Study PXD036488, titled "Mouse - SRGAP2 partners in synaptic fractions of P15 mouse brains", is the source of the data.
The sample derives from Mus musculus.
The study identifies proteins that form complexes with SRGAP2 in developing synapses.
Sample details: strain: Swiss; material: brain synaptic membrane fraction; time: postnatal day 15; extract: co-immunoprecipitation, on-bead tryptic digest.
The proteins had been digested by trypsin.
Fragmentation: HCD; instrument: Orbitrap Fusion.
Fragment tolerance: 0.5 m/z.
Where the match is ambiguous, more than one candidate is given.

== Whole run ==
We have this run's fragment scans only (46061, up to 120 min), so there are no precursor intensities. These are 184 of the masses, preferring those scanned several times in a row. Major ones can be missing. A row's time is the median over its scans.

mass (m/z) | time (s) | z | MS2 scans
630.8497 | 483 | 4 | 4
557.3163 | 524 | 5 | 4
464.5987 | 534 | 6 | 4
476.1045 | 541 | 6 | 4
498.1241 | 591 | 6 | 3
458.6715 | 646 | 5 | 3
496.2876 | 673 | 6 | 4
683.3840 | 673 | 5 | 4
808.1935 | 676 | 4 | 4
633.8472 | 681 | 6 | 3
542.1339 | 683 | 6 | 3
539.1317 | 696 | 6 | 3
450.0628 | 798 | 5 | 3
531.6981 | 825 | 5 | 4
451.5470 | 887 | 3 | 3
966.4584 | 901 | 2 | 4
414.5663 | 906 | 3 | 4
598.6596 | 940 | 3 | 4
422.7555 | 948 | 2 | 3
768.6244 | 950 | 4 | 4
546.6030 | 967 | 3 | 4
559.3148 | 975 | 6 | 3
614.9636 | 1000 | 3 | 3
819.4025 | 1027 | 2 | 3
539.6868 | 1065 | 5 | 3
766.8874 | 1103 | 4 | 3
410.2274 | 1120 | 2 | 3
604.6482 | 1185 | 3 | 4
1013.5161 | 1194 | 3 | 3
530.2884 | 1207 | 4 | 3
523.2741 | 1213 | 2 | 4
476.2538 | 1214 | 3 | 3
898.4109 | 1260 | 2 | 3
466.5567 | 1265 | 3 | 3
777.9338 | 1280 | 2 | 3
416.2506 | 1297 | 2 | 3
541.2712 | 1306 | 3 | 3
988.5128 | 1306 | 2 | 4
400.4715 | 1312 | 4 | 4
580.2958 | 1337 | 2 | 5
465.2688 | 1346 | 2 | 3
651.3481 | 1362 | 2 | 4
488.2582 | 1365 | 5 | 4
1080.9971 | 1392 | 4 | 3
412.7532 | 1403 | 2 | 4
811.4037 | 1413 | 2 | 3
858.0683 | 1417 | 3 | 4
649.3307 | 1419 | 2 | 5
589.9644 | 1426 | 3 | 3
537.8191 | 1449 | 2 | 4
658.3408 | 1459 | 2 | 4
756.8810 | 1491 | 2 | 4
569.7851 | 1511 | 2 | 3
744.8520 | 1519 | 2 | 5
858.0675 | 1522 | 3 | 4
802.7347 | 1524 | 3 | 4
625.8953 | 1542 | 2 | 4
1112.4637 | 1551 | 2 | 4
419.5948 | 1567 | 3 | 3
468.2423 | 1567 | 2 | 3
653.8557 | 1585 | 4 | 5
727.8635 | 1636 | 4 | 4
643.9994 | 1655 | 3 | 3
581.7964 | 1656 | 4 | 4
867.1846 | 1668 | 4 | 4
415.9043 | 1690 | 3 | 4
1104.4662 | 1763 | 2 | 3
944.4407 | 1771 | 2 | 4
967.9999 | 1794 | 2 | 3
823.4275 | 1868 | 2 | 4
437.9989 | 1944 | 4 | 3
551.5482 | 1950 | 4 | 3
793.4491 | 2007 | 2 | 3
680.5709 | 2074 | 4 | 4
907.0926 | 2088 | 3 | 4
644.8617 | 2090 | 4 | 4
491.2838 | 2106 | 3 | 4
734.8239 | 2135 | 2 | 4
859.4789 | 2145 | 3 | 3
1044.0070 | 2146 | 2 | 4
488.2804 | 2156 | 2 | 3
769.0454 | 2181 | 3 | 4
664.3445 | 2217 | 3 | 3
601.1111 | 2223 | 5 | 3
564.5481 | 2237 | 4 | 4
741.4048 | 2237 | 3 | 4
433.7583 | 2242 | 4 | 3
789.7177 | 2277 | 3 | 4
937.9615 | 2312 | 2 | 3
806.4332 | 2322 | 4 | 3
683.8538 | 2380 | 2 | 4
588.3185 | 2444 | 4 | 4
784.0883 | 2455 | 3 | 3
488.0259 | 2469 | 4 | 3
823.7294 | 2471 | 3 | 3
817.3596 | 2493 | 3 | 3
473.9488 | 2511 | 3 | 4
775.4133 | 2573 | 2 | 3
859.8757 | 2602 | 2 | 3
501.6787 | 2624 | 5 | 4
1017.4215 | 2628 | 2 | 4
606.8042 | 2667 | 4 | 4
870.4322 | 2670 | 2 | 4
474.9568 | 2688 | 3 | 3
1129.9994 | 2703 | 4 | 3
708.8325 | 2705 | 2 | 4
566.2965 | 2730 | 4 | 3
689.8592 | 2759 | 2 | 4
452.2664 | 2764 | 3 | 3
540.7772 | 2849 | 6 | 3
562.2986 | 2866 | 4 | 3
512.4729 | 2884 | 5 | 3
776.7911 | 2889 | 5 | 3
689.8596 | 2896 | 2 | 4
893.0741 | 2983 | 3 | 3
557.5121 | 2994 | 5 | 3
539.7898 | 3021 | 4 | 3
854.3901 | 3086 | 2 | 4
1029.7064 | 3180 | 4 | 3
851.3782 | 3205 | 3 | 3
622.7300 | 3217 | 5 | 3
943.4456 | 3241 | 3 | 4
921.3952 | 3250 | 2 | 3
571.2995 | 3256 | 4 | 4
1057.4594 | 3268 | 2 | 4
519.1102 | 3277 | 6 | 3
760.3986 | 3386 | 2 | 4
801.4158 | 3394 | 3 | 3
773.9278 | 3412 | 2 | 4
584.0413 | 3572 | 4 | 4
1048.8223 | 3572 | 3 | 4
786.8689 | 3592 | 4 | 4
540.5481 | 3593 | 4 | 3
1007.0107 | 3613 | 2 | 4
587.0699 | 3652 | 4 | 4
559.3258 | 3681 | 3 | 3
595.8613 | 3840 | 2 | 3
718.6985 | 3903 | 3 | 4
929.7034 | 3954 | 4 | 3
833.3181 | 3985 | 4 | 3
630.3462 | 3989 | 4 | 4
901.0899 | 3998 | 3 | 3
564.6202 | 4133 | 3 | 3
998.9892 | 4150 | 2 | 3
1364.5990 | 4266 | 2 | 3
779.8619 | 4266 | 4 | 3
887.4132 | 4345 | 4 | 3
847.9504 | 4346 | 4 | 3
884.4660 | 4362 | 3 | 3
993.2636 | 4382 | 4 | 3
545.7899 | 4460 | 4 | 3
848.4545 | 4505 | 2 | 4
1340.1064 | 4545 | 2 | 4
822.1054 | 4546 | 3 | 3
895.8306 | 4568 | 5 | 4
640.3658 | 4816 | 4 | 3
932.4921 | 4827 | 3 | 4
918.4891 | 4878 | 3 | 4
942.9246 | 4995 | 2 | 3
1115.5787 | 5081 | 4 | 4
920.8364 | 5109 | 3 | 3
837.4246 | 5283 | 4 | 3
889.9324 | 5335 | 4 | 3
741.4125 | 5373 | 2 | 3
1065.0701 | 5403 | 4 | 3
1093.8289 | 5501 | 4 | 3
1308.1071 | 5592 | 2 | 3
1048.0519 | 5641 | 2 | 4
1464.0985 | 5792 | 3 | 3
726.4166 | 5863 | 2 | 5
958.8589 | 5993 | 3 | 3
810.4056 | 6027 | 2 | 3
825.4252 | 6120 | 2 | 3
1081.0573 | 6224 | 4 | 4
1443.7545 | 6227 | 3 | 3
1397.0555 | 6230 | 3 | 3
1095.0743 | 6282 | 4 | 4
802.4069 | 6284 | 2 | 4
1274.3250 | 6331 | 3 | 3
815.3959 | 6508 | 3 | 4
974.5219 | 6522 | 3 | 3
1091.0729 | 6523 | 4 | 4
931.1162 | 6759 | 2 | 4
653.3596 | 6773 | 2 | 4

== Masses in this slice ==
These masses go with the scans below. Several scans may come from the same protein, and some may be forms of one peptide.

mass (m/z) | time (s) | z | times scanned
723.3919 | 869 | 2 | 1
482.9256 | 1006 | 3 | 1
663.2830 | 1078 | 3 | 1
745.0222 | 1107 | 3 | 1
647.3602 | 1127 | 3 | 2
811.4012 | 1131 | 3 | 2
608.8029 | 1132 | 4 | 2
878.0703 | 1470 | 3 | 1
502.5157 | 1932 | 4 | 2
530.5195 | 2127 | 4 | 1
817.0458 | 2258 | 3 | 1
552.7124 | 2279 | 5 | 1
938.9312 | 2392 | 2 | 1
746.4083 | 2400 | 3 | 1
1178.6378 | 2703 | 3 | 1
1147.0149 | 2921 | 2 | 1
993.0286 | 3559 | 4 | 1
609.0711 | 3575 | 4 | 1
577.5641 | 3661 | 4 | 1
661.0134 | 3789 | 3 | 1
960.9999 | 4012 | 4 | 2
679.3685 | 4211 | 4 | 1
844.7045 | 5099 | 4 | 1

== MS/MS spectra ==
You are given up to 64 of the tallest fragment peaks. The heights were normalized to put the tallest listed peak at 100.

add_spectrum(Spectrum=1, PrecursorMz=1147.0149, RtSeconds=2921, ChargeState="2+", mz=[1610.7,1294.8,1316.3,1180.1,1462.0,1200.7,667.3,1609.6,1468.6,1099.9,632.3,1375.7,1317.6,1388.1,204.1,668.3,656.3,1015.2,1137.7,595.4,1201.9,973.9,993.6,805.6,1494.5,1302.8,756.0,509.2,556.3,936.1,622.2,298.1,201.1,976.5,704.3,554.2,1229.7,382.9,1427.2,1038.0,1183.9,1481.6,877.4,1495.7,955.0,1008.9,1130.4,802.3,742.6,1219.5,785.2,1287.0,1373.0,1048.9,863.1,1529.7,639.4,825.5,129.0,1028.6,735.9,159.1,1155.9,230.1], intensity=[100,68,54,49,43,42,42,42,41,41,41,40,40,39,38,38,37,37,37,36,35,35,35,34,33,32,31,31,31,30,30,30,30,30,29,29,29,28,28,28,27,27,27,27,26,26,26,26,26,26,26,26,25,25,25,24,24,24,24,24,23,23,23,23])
Rank 1: LNDNGGLPPVSVDTEESHDSNP 0.90
Assignments:
1316.3,y12+
667.3,b7-NH3+
1609.6,y15+
656.3,y6+
1015.2,y9+
1137.7,p-H2O++
805.6,y15++
554.2,b6-NH3+
1130.4,y10+
785.2,y7+
230.1,y2+

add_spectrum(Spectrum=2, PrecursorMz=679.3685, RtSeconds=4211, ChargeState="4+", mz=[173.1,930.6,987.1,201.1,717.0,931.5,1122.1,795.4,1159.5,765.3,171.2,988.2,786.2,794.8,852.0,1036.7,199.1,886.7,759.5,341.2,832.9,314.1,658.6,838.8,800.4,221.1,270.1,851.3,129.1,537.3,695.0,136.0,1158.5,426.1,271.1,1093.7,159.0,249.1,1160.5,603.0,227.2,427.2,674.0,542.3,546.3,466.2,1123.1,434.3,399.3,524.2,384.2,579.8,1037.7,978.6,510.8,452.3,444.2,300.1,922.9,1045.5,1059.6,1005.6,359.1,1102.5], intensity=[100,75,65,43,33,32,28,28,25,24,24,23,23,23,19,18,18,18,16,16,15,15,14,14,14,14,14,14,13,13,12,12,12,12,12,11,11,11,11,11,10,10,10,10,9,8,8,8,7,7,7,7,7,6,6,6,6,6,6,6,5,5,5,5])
Rank 1: SLSALGNVISALAEGTKTHVPYRDSK 0.99
Assignments:
173.1,a2+
930.6,y17++
987.1,y18++
201.1,b2+
1122.1,y21++
765.3,y6+
786.2,y22+++ or y14-H2O++
794.8,y14++
1036.7,y19++
759.5,y13++
341.2,b4-H2O+
658.6,y18+++
270.1,b3-H2O+
129.1,y1-H2O+
695.0,y12++
136.0,immonium Y
1093.7,y20++
444.2,a5+
359.1,b4+
1102.5,y9+

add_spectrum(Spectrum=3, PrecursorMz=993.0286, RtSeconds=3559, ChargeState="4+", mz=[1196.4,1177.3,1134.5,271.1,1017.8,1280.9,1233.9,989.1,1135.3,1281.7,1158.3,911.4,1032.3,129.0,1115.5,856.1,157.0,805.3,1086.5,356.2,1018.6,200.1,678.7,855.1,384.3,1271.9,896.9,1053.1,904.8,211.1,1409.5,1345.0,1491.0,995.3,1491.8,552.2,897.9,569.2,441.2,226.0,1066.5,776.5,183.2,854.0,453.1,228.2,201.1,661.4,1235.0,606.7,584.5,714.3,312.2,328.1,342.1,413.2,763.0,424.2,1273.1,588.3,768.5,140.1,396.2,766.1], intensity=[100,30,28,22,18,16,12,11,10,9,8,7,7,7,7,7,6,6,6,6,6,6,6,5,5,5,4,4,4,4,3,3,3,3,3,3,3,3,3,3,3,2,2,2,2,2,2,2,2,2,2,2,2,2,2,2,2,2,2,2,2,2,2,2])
Rank 1: GVNIGGAGSYIYEKPQTEAPQVTGPIEVPVVRTEERK 0.90
Assignments:
1196.4,y33+++
1177.3,y32+++
1134.5,b12-H2O+ or y30+++
271.1,b3+
1017.8,y18++
1280.9,y23++
1233.9,y34+++
1115.5,y29+++
157.0,b2+
1086.5,y28+++
356.2,a4+
384.3,b4+
896.9,y24+++
1053.1,y19++
1345.0,y24++
1491.0,y26++
569.2,b7+
441.2,b5+
776.5,y13++

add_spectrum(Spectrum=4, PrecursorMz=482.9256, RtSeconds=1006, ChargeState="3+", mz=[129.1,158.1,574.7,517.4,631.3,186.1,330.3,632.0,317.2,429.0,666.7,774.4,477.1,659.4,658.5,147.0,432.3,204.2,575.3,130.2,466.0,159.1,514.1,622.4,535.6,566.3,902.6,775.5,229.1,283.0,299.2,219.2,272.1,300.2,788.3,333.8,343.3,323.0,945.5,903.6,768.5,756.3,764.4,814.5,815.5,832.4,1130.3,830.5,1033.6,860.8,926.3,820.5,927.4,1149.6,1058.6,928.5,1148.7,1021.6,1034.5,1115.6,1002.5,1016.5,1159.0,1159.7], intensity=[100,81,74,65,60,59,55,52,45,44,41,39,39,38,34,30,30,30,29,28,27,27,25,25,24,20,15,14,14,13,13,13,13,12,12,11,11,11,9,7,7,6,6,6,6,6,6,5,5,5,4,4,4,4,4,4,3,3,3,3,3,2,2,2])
Rank 1: NAIN[Deamidated]MKDVKDLGK 0.98
Assignments:
129.1,y1-H2O+
158.1,a2+
574.7,y10++
517.4,y9++
631.3,y11++
186.1,b2+
330.3,y6++
317.2,y3+
666.7,y12++
774.4,y7+
477.1,p-H2O+++
659.4,y6+
147.0,y1+
432.3,y4+
204.2,y2+
622.4,b11++ or y11-H2O++
902.6,y8+
775.5,y7+ isotope
299.2,b3+ or y3-H2O+
788.3,b7+
903.6,y8+ isotope
1033.6,y9+
1148.7,y10+
1034.5,y9+ isotope
1016.5,y9-NH3+

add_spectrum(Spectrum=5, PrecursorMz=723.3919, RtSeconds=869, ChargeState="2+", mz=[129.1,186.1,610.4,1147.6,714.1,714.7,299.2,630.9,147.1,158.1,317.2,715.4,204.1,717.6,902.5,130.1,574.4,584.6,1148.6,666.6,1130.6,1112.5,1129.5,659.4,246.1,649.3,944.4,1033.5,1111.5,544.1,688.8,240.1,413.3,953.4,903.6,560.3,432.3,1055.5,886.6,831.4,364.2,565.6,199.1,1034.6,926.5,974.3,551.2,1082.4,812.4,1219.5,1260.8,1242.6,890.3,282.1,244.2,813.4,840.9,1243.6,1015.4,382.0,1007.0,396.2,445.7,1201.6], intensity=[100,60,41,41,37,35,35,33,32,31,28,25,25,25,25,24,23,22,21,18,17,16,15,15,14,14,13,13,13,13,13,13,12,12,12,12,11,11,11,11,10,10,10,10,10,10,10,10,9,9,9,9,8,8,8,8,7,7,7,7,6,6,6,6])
Compared with scan 4, the neutral mass is about 0.99 Da lighter. Recurring here: scan 4's y3+, y4+, y6+, y8+, y9+, y10++, y11++ and y12++.
Rank 1: NAINMKDVKDLGK 0.99
Assignments:
129.1,y1-H2O+
186.1,b2+
1147.6,y10+
714.1,p-H2O++
299.2,b3+
630.9,y11++
147.1,y1+
158.1,a2+
317.2,y3+
204.1,y2+
902.5,y8+
574.4,y10++
1148.6,y10+ isotope
666.6,y12++
1130.6,y10-NH3+
1112.5,b10-NH3+
1129.5,b10+
659.4,y6+
1033.5,y9+
1111.5,b10-H2O+
544.1,b5+
413.3,b4+
903.6,y8+ isotope
560.3,y5+
432.3,y4+
886.6,b8+
1034.6,y9+ isotope
1260.8,y11+
1242.6,b11+
282.1,b3-NH3+
396.2,b4-NH3+

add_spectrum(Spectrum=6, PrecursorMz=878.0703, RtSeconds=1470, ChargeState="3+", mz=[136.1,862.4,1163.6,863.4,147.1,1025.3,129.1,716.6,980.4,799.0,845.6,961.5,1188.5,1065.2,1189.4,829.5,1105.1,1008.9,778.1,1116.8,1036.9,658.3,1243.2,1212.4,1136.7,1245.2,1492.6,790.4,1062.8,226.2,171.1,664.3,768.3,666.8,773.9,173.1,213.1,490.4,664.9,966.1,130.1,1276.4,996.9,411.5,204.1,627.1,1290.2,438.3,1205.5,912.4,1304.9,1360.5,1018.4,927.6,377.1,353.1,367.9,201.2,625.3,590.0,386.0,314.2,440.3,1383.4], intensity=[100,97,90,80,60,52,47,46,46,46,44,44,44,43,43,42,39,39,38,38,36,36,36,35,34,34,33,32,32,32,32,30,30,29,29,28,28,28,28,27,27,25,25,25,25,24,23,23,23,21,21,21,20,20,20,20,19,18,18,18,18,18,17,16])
Rank 1: not identified

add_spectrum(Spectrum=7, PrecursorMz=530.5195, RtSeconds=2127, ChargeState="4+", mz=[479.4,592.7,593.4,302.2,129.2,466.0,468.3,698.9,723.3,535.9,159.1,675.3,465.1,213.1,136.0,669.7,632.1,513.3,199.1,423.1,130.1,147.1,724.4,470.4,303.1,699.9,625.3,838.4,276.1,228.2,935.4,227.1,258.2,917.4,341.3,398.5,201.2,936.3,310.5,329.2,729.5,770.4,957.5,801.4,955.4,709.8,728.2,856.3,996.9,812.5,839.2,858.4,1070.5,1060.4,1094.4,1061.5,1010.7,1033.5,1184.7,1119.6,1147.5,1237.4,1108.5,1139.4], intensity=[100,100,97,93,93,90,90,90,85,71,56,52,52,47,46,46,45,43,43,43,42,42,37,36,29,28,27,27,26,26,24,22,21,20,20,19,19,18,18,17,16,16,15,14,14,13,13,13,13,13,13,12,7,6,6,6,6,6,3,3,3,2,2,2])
Rank 1: TKENRQSIINPDWNFEK 0.99
Assignments:
479.4,b8++
592.7,b10++
129.2,y1-H2O+
468.3,y7++
698.9,b12++
723.3,y5+
535.9,b9++
159.1,immonium W
423.1,y3+
147.1,y1+
724.4,y5+ isotope
470.4,b8-H2O++
838.4,y6+
276.1,y2+
935.4,y7+
258.2,y2-H2O+
917.4,y7-H2O+
341.3,b3-H2O+
936.3,y7+ isotope
729.5,a6+
957.5,b8+
839.2,y6+ isotope
1070.5,b9+
1184.7,b10+

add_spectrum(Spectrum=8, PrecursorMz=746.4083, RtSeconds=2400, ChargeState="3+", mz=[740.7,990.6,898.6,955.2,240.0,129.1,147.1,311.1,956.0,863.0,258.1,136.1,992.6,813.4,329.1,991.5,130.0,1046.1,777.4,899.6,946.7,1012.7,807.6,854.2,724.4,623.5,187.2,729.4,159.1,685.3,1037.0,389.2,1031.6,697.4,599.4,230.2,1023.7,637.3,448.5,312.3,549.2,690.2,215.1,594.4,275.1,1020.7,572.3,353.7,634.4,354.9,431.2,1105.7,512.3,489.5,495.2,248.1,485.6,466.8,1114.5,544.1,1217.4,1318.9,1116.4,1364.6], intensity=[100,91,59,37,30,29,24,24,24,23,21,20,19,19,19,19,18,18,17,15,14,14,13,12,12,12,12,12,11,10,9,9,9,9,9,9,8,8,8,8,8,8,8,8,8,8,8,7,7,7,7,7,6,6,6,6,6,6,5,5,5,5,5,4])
Rank 1: EQALAVSRNYLSQPRLTYK 0.98
Assignments:
740.7,p-H2O+++
990.6,y17++
898.6,y15++
955.2,y16++
240.0,b2-H2O+
129.1,y1-H2O+
147.1,y1+
311.1,b3-H2O+
863.0,y14++
258.1,b2+
136.1,immonium Y
992.6,y8+
813.4,y13++
329.1,b3+
777.4,y6+
854.2,y14-H2O++
623.5,b11++
1037.0,b18-H2O++
389.2,y6++
599.4,y15+++
230.2,a2+
637.3,y16+++
594.4,b6-H2O+
1105.7,y9+
495.2,b5-H2O+
1114.5,b10-H2O+

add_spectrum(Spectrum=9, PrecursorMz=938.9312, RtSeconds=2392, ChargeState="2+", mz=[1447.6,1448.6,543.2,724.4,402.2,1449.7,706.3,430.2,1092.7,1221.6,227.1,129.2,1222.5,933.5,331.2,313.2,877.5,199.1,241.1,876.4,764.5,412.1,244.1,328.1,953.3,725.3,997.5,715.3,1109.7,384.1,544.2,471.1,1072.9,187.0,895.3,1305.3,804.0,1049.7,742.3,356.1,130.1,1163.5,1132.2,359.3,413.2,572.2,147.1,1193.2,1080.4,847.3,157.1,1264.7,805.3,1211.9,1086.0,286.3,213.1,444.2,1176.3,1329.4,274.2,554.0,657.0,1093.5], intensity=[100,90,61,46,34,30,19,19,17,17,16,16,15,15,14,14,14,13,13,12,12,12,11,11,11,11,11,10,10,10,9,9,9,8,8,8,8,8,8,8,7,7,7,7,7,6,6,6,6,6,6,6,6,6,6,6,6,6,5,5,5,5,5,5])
Rank 1: GESGVPEEDTGLYPSSPR 0.99
Assignments:
1447.6,y13+
1448.6,y13+ isotope
543.2,y5+
724.4,y13++
402.2,a5+
706.3,y6+
430.2,b5+
1092.7,y10+
1221.6,y11+
1222.5,y11+ isotope
331.2,b4+
313.2,b4-H2O+
876.4,y8+
412.1,b5-H2O+
715.3,y13-H2O++
544.2,y5+ isotope
187.0,b2+
359.3,y3+
157.1,y1-H2O+
274.2,b3+
1093.5,y10+ isotope

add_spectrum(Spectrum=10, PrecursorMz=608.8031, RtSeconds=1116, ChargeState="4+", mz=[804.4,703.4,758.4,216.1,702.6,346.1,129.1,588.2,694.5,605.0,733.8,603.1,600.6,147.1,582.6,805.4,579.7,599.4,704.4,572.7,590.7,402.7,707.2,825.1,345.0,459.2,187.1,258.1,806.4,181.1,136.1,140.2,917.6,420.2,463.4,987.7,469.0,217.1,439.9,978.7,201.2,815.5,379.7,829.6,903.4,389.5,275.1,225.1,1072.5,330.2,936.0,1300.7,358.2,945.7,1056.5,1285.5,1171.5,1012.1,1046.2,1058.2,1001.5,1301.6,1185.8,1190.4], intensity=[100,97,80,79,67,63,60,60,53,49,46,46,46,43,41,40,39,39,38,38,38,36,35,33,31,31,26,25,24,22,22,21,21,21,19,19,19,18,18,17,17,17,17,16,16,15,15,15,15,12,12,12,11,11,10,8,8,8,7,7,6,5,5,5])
Rank 1: SQEVEDKTRANEQLTDELAQK 0.99
Assignments:
804.4,y7+
703.4,y6+
758.4,y13++ or b13++
216.1,b2+
346.1,y3+
129.1,y1-H2O+
588.2,y5+
694.5,b12++
147.1,y1+
582.6,y15+++
805.4,y7+ isotope
704.4,y6+ isotope
572.7,b10++
402.7,y7++
345.0,b3+
459.2,y4+
258.1,y2-NH3+
917.6,y8+ or b8+
420.2,b11+++
463.4,b12+++
987.7,b17++
978.7,b17-H2O++
275.1,y2+
1056.5,b9-NH3+

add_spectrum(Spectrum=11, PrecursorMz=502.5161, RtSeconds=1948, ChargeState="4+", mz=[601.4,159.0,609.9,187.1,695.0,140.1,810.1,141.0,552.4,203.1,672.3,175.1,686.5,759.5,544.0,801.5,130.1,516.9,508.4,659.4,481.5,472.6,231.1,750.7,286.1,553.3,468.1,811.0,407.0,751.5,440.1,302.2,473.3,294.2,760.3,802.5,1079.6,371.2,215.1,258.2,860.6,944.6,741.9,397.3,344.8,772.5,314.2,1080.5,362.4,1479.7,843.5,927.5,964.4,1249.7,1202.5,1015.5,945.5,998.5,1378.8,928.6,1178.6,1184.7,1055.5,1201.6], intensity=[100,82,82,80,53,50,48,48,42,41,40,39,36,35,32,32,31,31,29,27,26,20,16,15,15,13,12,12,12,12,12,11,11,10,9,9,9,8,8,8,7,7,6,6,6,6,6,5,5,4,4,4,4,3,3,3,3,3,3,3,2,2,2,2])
Rank 1: ELHFTLSM[Oxidation]EVFLQQLR 0.50
Assignments:
175.1,y1+
544.0,y4+ or b9-H2O++
516.9,y8++
371.2,b6++
215.1,a2+
860.6,b14++
1249.7,y10-NH3+
1015.5,y8-NH3+

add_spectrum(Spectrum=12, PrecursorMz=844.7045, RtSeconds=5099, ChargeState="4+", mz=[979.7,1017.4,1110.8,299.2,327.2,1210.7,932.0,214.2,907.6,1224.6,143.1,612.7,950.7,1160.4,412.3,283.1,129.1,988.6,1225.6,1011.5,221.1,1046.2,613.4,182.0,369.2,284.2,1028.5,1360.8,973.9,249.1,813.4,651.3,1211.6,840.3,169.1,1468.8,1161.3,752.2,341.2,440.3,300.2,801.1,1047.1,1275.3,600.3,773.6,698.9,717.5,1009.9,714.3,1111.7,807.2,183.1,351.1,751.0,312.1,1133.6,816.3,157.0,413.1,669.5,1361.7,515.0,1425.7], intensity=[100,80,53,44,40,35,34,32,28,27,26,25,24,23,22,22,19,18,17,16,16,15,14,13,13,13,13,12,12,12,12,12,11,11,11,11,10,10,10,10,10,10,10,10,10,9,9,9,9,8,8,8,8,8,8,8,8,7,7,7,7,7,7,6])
Rank 1: GVGIISEGNETVEDIAARLNIPVSQVNPREAK 0.99
Assignments:
979.7,y27+++ or y18-H2O++
1017.4,y28+++
1110.8,y20++
299.2,a4+
327.2,b4+
1210.7,y22++
932.0,y17++
214.2,b3+
907.6,y25+++
1224.6,y11+
950.7,y26+++
1160.4,y21++
412.3,a5+
129.1,a2+ or y1-H2O+
988.6,y18++
1225.6,y11+ isotope
1046.2,y19++
1028.5,y9+
1360.8,y25++
813.4,y7+
840.3,p-H2O++++
1468.8,y27++
440.3,b5+
1275.3,y23++
600.3,y5+
714.3,y6+
157.0,b2+
669.5,y12++
515.0,y9++
1425.7,y26++

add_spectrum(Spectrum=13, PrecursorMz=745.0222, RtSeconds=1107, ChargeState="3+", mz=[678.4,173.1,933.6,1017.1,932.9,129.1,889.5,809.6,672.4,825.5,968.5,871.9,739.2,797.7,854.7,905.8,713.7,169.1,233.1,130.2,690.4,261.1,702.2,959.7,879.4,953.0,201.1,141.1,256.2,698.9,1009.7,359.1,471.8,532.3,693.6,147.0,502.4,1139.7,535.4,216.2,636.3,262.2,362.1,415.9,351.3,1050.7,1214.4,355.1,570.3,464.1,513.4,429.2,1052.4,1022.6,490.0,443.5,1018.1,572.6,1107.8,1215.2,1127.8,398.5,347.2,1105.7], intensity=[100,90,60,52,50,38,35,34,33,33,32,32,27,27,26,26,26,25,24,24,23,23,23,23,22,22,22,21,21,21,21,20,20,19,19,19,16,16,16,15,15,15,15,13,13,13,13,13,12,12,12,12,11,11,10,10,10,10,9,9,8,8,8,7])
Rank 1: EAPASQESQFTDRYPEHLK 0.99
Assignments:
678.4,y17+++
173.1,a2+
1017.1,y17++
932.9,y15++
129.1,y1-H2O+
889.5,y14++
825.5,y13++
968.5,y16++
739.2,p-H2O+++
854.7,b15++
702.2,y18+++
201.1,b2+
471.8,y7++
147.0,y1+
1052.4,y18++

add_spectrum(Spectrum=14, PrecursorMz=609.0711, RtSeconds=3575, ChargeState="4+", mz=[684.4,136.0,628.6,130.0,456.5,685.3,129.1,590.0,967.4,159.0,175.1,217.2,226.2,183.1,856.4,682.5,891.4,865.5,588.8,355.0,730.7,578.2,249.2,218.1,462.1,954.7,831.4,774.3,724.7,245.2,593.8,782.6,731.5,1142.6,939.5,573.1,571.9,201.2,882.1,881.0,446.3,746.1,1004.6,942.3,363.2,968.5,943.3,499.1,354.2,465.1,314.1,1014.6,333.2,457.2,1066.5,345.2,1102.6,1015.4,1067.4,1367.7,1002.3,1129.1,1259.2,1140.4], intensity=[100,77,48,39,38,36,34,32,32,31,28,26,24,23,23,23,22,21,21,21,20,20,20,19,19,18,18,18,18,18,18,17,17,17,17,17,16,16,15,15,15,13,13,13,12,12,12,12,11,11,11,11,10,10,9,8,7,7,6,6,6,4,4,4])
Rank 1: IMDSFKNMVPQQALVIREGEK 0.99
Assignments:
684.4,y12++
130.0,y1-NH3+
456.5,y12+++
129.1,y1-H2O+
967.4,b8+
217.2,a2+
856.4,y15++
730.7,y19+++
462.1,y4+
774.3,y20+++
245.2,b2+
1142.6,y10+
939.5,a8+
571.9,y10++
746.1,b13++
968.5,b8+ isotope
1014.6,y9+
333.2,y3+
1066.5,b9+
1015.4,y9+ isotope
1067.4,b9+ isotope
1367.7,y12+

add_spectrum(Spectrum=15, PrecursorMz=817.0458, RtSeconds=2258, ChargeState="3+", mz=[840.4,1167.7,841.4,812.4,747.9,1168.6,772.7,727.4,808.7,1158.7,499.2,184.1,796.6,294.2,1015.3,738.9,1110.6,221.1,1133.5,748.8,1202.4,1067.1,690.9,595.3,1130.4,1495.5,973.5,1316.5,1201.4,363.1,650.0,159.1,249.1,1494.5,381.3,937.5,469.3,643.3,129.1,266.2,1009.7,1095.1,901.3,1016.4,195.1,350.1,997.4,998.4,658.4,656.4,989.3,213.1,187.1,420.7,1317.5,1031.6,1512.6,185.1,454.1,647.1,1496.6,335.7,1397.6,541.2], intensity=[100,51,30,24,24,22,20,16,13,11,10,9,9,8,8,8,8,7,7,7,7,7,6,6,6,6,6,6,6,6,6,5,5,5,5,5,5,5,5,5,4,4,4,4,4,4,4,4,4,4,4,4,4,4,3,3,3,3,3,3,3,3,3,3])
Against scan 1, this peptide measures about 156.10 Da heavier. The peaks in common include scan 1's y6+, y9+, y10+ and y12+.
Rank 1: RLNDNGGLPPVSVDTEESHDSNP 0.99
Assignments:
840.4,b8+
1167.7,b22++
841.4,b8+ isotope
812.4,a8+
747.9,y14-H2O++
772.7,b22-H2O+++
727.4,b7+
1158.7,b22-H2O++
499.2,b4+
796.6,y15-H2O++
1015.3,y9+
1110.6,b21++
1133.5,b11+
1067.1,b20++
595.3,b5-H2O+
1130.4,y10+
1495.5,y14-NH3+
1316.5,y12+
1494.5,y14-H2O+
937.5,b9+
469.3,b9++
129.1,a1+
1009.7,b19++
997.4,y9-H2O+
656.4,y6+
420.7,b8++
1317.5,y12+ isotope
1512.6,y14+
1496.6,y14-NH3+ isotope
335.7,b6++
1397.6,y13-H2O+

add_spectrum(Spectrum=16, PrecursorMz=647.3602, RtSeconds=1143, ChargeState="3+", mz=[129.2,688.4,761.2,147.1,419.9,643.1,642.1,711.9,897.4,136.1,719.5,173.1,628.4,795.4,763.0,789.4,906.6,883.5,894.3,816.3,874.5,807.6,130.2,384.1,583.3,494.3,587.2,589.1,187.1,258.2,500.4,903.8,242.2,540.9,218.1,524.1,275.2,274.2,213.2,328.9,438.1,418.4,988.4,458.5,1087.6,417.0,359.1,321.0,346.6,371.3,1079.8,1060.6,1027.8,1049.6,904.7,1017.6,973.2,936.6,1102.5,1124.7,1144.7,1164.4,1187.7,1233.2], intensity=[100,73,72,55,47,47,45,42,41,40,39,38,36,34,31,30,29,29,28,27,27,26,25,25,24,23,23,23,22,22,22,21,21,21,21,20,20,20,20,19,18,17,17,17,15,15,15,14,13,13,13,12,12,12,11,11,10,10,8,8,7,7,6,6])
Rank 1: no peptide assigned

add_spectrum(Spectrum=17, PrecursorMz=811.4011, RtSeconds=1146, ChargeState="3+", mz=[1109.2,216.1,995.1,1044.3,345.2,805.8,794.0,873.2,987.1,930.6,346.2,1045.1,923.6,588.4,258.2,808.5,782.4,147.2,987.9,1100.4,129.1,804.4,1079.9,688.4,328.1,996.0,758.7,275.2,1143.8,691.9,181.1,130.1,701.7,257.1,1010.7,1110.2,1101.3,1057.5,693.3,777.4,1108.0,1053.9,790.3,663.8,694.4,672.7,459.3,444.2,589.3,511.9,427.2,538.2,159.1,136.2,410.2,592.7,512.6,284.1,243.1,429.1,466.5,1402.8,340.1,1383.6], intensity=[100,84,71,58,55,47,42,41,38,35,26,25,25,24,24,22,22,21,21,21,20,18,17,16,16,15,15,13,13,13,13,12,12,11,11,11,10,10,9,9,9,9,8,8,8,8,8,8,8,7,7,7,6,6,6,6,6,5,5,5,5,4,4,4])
Same neutral mass as scan 10, in a different charge state and at about the same time. Shared peaks include that scan's b2+, b3+, y1+, y2+, y3+, y5+ and y7+.
Rank 1: SQEVEDKTRANEQLTDELAQK 0.99
Assignments:
1109.2,y19++
216.1,b2+
995.1,y17++
1044.3,b18++
345.2,b3+
805.8,p-H2O+++
873.2,y15++
930.6,y16++
346.2,y3+
588.4,y5+
258.2,y2-NH3+
147.2,y1+
129.1,y1-H2O+ or y2-H2O++
804.4,y7+
1079.9,b19++
688.4,b6+
328.1,b3-NH3+
758.7,y13++ or b13++
275.2,y2+
1143.8,b20++
257.1,y2-H2O+
663.8,y17+++
444.2,b4+
589.3,y5+ isotope
427.2,b4-NH3+

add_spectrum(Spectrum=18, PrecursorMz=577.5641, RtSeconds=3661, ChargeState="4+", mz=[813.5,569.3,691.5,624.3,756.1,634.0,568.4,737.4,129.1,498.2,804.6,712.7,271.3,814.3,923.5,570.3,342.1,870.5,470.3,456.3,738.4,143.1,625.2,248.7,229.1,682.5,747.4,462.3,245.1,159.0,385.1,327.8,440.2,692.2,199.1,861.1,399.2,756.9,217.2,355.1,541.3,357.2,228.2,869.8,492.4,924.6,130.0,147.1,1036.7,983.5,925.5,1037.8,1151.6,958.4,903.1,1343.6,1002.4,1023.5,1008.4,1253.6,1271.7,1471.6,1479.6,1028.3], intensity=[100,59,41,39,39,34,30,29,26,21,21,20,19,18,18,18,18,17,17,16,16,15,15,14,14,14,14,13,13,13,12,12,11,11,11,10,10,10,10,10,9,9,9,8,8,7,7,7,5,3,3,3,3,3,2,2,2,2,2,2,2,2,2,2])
Rank 1: VKEVLLDEDDDLWIALRHK 0.99
Assignments:
813.5,y13++
569.3,b5+
691.5,y11++
624.3,y5+
756.1,y12++
634.0,y10++
737.4,y6+
129.1,y1-H2O+
923.5,y7+
570.3,b5+ isotope
342.1,b6++
456.3,b4+
738.4,y6+ isotope
625.2,y5+ isotope
229.1,b4++
682.5,b6+ or y11-H2O++
747.4,y12-NH3++ or y12-H2O++
462.3,y7++
159.0,immonium W
440.2,y3+
861.1,y14-H2O++
399.2,b7++
541.3,a5+
357.2,b3+
228.2,b2+
869.8,y14++
924.6,y7+ isotope
147.1,y1+
1036.7,y8+
1037.8,y8+ isotope
1151.6,y9+
1023.5,b9-H2O+

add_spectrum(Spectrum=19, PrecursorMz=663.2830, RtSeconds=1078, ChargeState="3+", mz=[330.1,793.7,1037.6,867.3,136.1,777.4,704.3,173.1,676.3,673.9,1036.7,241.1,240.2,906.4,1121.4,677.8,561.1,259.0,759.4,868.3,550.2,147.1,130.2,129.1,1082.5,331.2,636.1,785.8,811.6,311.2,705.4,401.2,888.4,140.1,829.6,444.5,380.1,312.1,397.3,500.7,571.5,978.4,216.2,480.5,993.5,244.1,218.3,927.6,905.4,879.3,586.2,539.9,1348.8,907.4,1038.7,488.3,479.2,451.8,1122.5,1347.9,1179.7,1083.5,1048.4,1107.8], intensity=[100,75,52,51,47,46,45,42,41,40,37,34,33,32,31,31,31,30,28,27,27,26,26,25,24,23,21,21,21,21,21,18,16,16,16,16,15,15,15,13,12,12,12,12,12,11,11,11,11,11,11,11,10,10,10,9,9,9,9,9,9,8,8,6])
Rank 1: RSDAMDTESQYSGYSYK 0.99
Assignments:
867.3,y7+
136.1,immonium Y
777.4,b7+
704.3,y6+
676.3,b6+
906.4,b8+
1121.4,b10+
561.1,b10++ or b5+
759.4,b7-H2O+
868.3,y7+ isotope
147.1,y1+
130.2,y1-NH3+
129.1,a1+ or y1-H2O+
1082.5,y9+
705.4,y6+ isotope
380.1,y3-NH3+
397.3,y3+
978.4,y8-NH3+
216.2,a2+
993.5,b9+
244.1,b2+
907.4,b8+ isotope
488.3,b9-H2O++
1122.5,b10+ isotope
1083.5,y9+ isotope

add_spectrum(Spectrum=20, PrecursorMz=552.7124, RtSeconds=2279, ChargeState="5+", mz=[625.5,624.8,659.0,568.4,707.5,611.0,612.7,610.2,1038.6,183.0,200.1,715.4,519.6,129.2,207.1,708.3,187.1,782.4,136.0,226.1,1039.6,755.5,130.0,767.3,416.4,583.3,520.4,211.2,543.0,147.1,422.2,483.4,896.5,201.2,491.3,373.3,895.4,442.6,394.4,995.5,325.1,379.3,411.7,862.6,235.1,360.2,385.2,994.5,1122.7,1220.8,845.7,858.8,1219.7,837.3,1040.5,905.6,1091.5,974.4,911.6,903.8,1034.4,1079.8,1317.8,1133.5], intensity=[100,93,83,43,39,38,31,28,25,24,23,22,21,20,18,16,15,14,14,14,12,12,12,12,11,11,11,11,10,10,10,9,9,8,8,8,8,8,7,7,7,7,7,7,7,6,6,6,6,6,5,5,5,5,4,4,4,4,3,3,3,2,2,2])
Rank 1: LPPGRKPPGPPPGPPPPQVLQMYGRK as its M+1 isotope 0.99
Assignments:
624.8,b13++
659.0,y11++
707.5,y12++
610.2,y10++
183.0,a2+ or b4++
129.2,y1-H2O+
782.4,y6+
136.0,immonium Y
211.2,b2+
147.1,y1+
422.2,b8++
895.4,y7+
360.2,y3+
994.5,y8+
1122.7,y9+
1219.7,y10+

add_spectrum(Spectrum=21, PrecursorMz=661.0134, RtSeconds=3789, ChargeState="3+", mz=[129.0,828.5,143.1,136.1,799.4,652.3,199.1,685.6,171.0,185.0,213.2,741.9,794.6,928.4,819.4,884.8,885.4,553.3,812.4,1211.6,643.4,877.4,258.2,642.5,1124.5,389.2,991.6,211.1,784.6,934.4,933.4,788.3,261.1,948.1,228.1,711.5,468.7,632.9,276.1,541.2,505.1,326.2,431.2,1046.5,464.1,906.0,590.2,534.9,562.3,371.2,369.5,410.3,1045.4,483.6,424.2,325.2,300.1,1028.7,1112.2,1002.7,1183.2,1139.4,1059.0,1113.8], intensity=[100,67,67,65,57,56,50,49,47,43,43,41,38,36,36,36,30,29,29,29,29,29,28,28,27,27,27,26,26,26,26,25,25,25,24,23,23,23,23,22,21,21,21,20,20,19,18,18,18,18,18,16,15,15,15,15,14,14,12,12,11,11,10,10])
Rank 1: GLEQLTKSPVEFVEYNK 0.99
Assignments:
129.0,y1-H2O+
143.1,a2+
136.1,immonium Y
799.4,y6+
652.3,y5+
171.0,b2+
928.4,y7+
553.3,y4+
1211.6,y10+
642.5,b6+
1124.5,y9+
261.1,y2+
468.7,b9-H2O++
541.2,b5+
906.0,y15++
424.2,y3+
300.1,b3+

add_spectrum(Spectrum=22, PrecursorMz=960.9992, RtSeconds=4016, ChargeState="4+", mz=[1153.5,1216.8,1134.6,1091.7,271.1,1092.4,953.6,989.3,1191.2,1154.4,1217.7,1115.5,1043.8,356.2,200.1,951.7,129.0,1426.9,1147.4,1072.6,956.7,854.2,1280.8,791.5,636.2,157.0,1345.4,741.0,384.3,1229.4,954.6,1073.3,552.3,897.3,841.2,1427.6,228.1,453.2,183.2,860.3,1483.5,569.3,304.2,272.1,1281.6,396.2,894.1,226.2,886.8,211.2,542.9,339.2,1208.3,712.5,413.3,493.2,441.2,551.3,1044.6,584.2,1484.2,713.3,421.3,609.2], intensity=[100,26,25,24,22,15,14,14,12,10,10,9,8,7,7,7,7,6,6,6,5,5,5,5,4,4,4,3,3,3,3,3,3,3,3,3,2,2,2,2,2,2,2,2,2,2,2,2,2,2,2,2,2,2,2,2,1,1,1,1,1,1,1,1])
Against scan 3, this peptide measures about 128.12 Da lighter. The peaks in common include scan 3's b3+, b4+, b5+ and b7+. Moved by the same mass, divided by the ion's charge: scan 3's y18++ to 953.6 (y17++ here), y23++ to 1216.8 (y22++ here), y24++ to 1280.8 (y23++ here), y26++ to 1426.9 (y25++ here), y28+++ to 1043.8 (y27+++ here).
Rank 1: GVNIGGAGSYIYEKPQTEAPQVTGPIEVPVVRTEER 0.99
Assignments:
1153.5,y32+++
1216.8,y22++
1134.6,b12-H2O+ or y31+++
1091.7,y29+++
271.1,b3+
953.6,y17++
1191.2,y33+++
1115.5,y30+++
1043.8,y27+++
951.7,y25+++
129.0,a2+
1426.9,y25++
956.7,p-H2O++++
1280.8,y23++
791.5,y14++
1345.4,y24++
741.0,y13++
384.3,b4+
552.3,b7-NH3+
897.3,y24+++
841.2,y15++
1483.5,y26++
569.3,b7+
304.2,y2+
441.2,b5+

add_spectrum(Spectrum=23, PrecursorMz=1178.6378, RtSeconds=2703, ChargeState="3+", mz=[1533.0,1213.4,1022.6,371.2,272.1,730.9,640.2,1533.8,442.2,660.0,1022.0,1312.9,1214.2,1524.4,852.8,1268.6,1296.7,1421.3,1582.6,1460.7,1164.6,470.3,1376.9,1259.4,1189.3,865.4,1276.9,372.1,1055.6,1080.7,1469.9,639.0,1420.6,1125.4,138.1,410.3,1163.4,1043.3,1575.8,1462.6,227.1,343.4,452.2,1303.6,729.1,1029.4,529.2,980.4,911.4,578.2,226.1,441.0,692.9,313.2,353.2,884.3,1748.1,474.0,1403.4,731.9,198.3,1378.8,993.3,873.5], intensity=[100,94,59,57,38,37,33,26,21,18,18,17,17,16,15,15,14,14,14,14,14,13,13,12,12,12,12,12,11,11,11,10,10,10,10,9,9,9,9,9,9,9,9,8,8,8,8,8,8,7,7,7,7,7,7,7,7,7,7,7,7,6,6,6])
Rank 1: TAVVVPQSQAQPATAPQAAAAQEPGIQAPVRQQPK 0.90
Assignments:
1533.0,y30++
1213.4,y24++
1022.6,y30+++
371.2,b4+
272.1,b3+
660.0,y12++
1312.9,y26++
1582.6,y31++
1164.6,y10+ or y23++
470.3,b5+
1376.9,y27++
372.1,b4+ isotope
1055.6,y31+++
1420.6,y28++
1043.3,y20++
1575.8,y14+
227.1,y2-NH3+
452.2,b5-H2O+
980.4,b21++
226.1,y2-H2O+
353.2,b4-H2O+
1378.8,b14+
873.5,b18++

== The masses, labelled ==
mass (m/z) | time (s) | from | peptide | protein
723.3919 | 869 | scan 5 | NAINMKDVKDLGK | Syt1
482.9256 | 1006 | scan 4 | NAIN[Deamidated]MKDVKDLGK | Syt1
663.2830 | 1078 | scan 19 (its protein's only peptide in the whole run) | RSDAMDTESQYSGYSYK | Vangl2 (rests on one peptide)
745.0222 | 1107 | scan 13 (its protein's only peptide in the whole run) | EAPASQESQFTDRYPEHLK | Ccdc59 (rests on one peptide)
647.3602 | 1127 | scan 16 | unknown | -
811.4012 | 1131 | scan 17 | SQEVEDKTRANEQLTDELAQK | Kif5c
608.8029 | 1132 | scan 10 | SQEVEDKTRANEQLTDELAQK | Kif5c
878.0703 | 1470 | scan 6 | unknown | -
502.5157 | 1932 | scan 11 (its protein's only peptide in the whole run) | ELHFTLSM[Oxidation]EVFLQQLR (only a guess) | Dmxl1, if the peptide is right (rests on one peptide)
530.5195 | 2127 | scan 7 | TKENRQSIINPDWNFEK | Nsf
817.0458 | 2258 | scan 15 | RLNDNGGLPPVSVDTEESHDSNP | Septin3
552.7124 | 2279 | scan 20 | LPPGRKPPGPPPGPPPPQVLQMYGRK as its M+1 isotope | Wbp11
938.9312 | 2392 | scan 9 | GESGVPEEDTGLYPSSPR | Lysmd1
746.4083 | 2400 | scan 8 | EQALAVSRNYLSQPRLTYK | Atp6v1b2
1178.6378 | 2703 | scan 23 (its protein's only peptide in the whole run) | TAVVVPQSQAQPATAPQAAAAQEPGIQAPVRQQPK | Aak1 (rests on one peptide)
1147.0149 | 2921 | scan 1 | LNDNGGLPPVSVDTEESHDSNP | Septin3
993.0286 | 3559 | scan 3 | GVNIGGAGSYIYEKPQTEAPQVTGPIEVPVVRTEERK | Crip2
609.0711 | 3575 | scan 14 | IMDSFKNMVPQQALVIREGEK | Atp1a2
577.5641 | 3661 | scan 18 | VKEVLLDEDDDLWIALRHK | Stxbp1
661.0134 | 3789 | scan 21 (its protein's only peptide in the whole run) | GLEQLTKSPVEFVEYNK | Plcb1 (rests on one peptide)
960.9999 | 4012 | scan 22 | GVNIGGAGSYIYEKPQTEAPQVTGPIEVPVVRTEER | Crip2
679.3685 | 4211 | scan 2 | SLSALGNVISALAEGTKTHVPYRDSK | Kif5c
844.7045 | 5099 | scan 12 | GVGIISEGNETVEDIAARLNIPVSQVNPREAK | Atp1a2

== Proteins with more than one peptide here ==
- Scans 1 and 15: 2 peptides of Neuronal-specific septin-3 (Septin3, Q9Z1S5). These scans cover residues 328-350 of its 350 residues.
- Scans 2, 10 and 17: 2 peptides of Kinesin heavy chain isoform 5C (Kif5c, P28738). These scans cover residues 258-283 and 501-521 of its 956 residues.
- Scans 3 and 22: 2 peptides of Cysteine-rich protein 2 (Crip2, Q9DCT8). These scans cover residues 66-102 of its 208 residues.
- Scans 12 and 14: 2 peptides of Sodium/potassium-transporting ATPase subunit alpha-2 (Atp1a2, Q6PIE5). These scans cover residues 155-175 and 627-658 of its 1020 residues.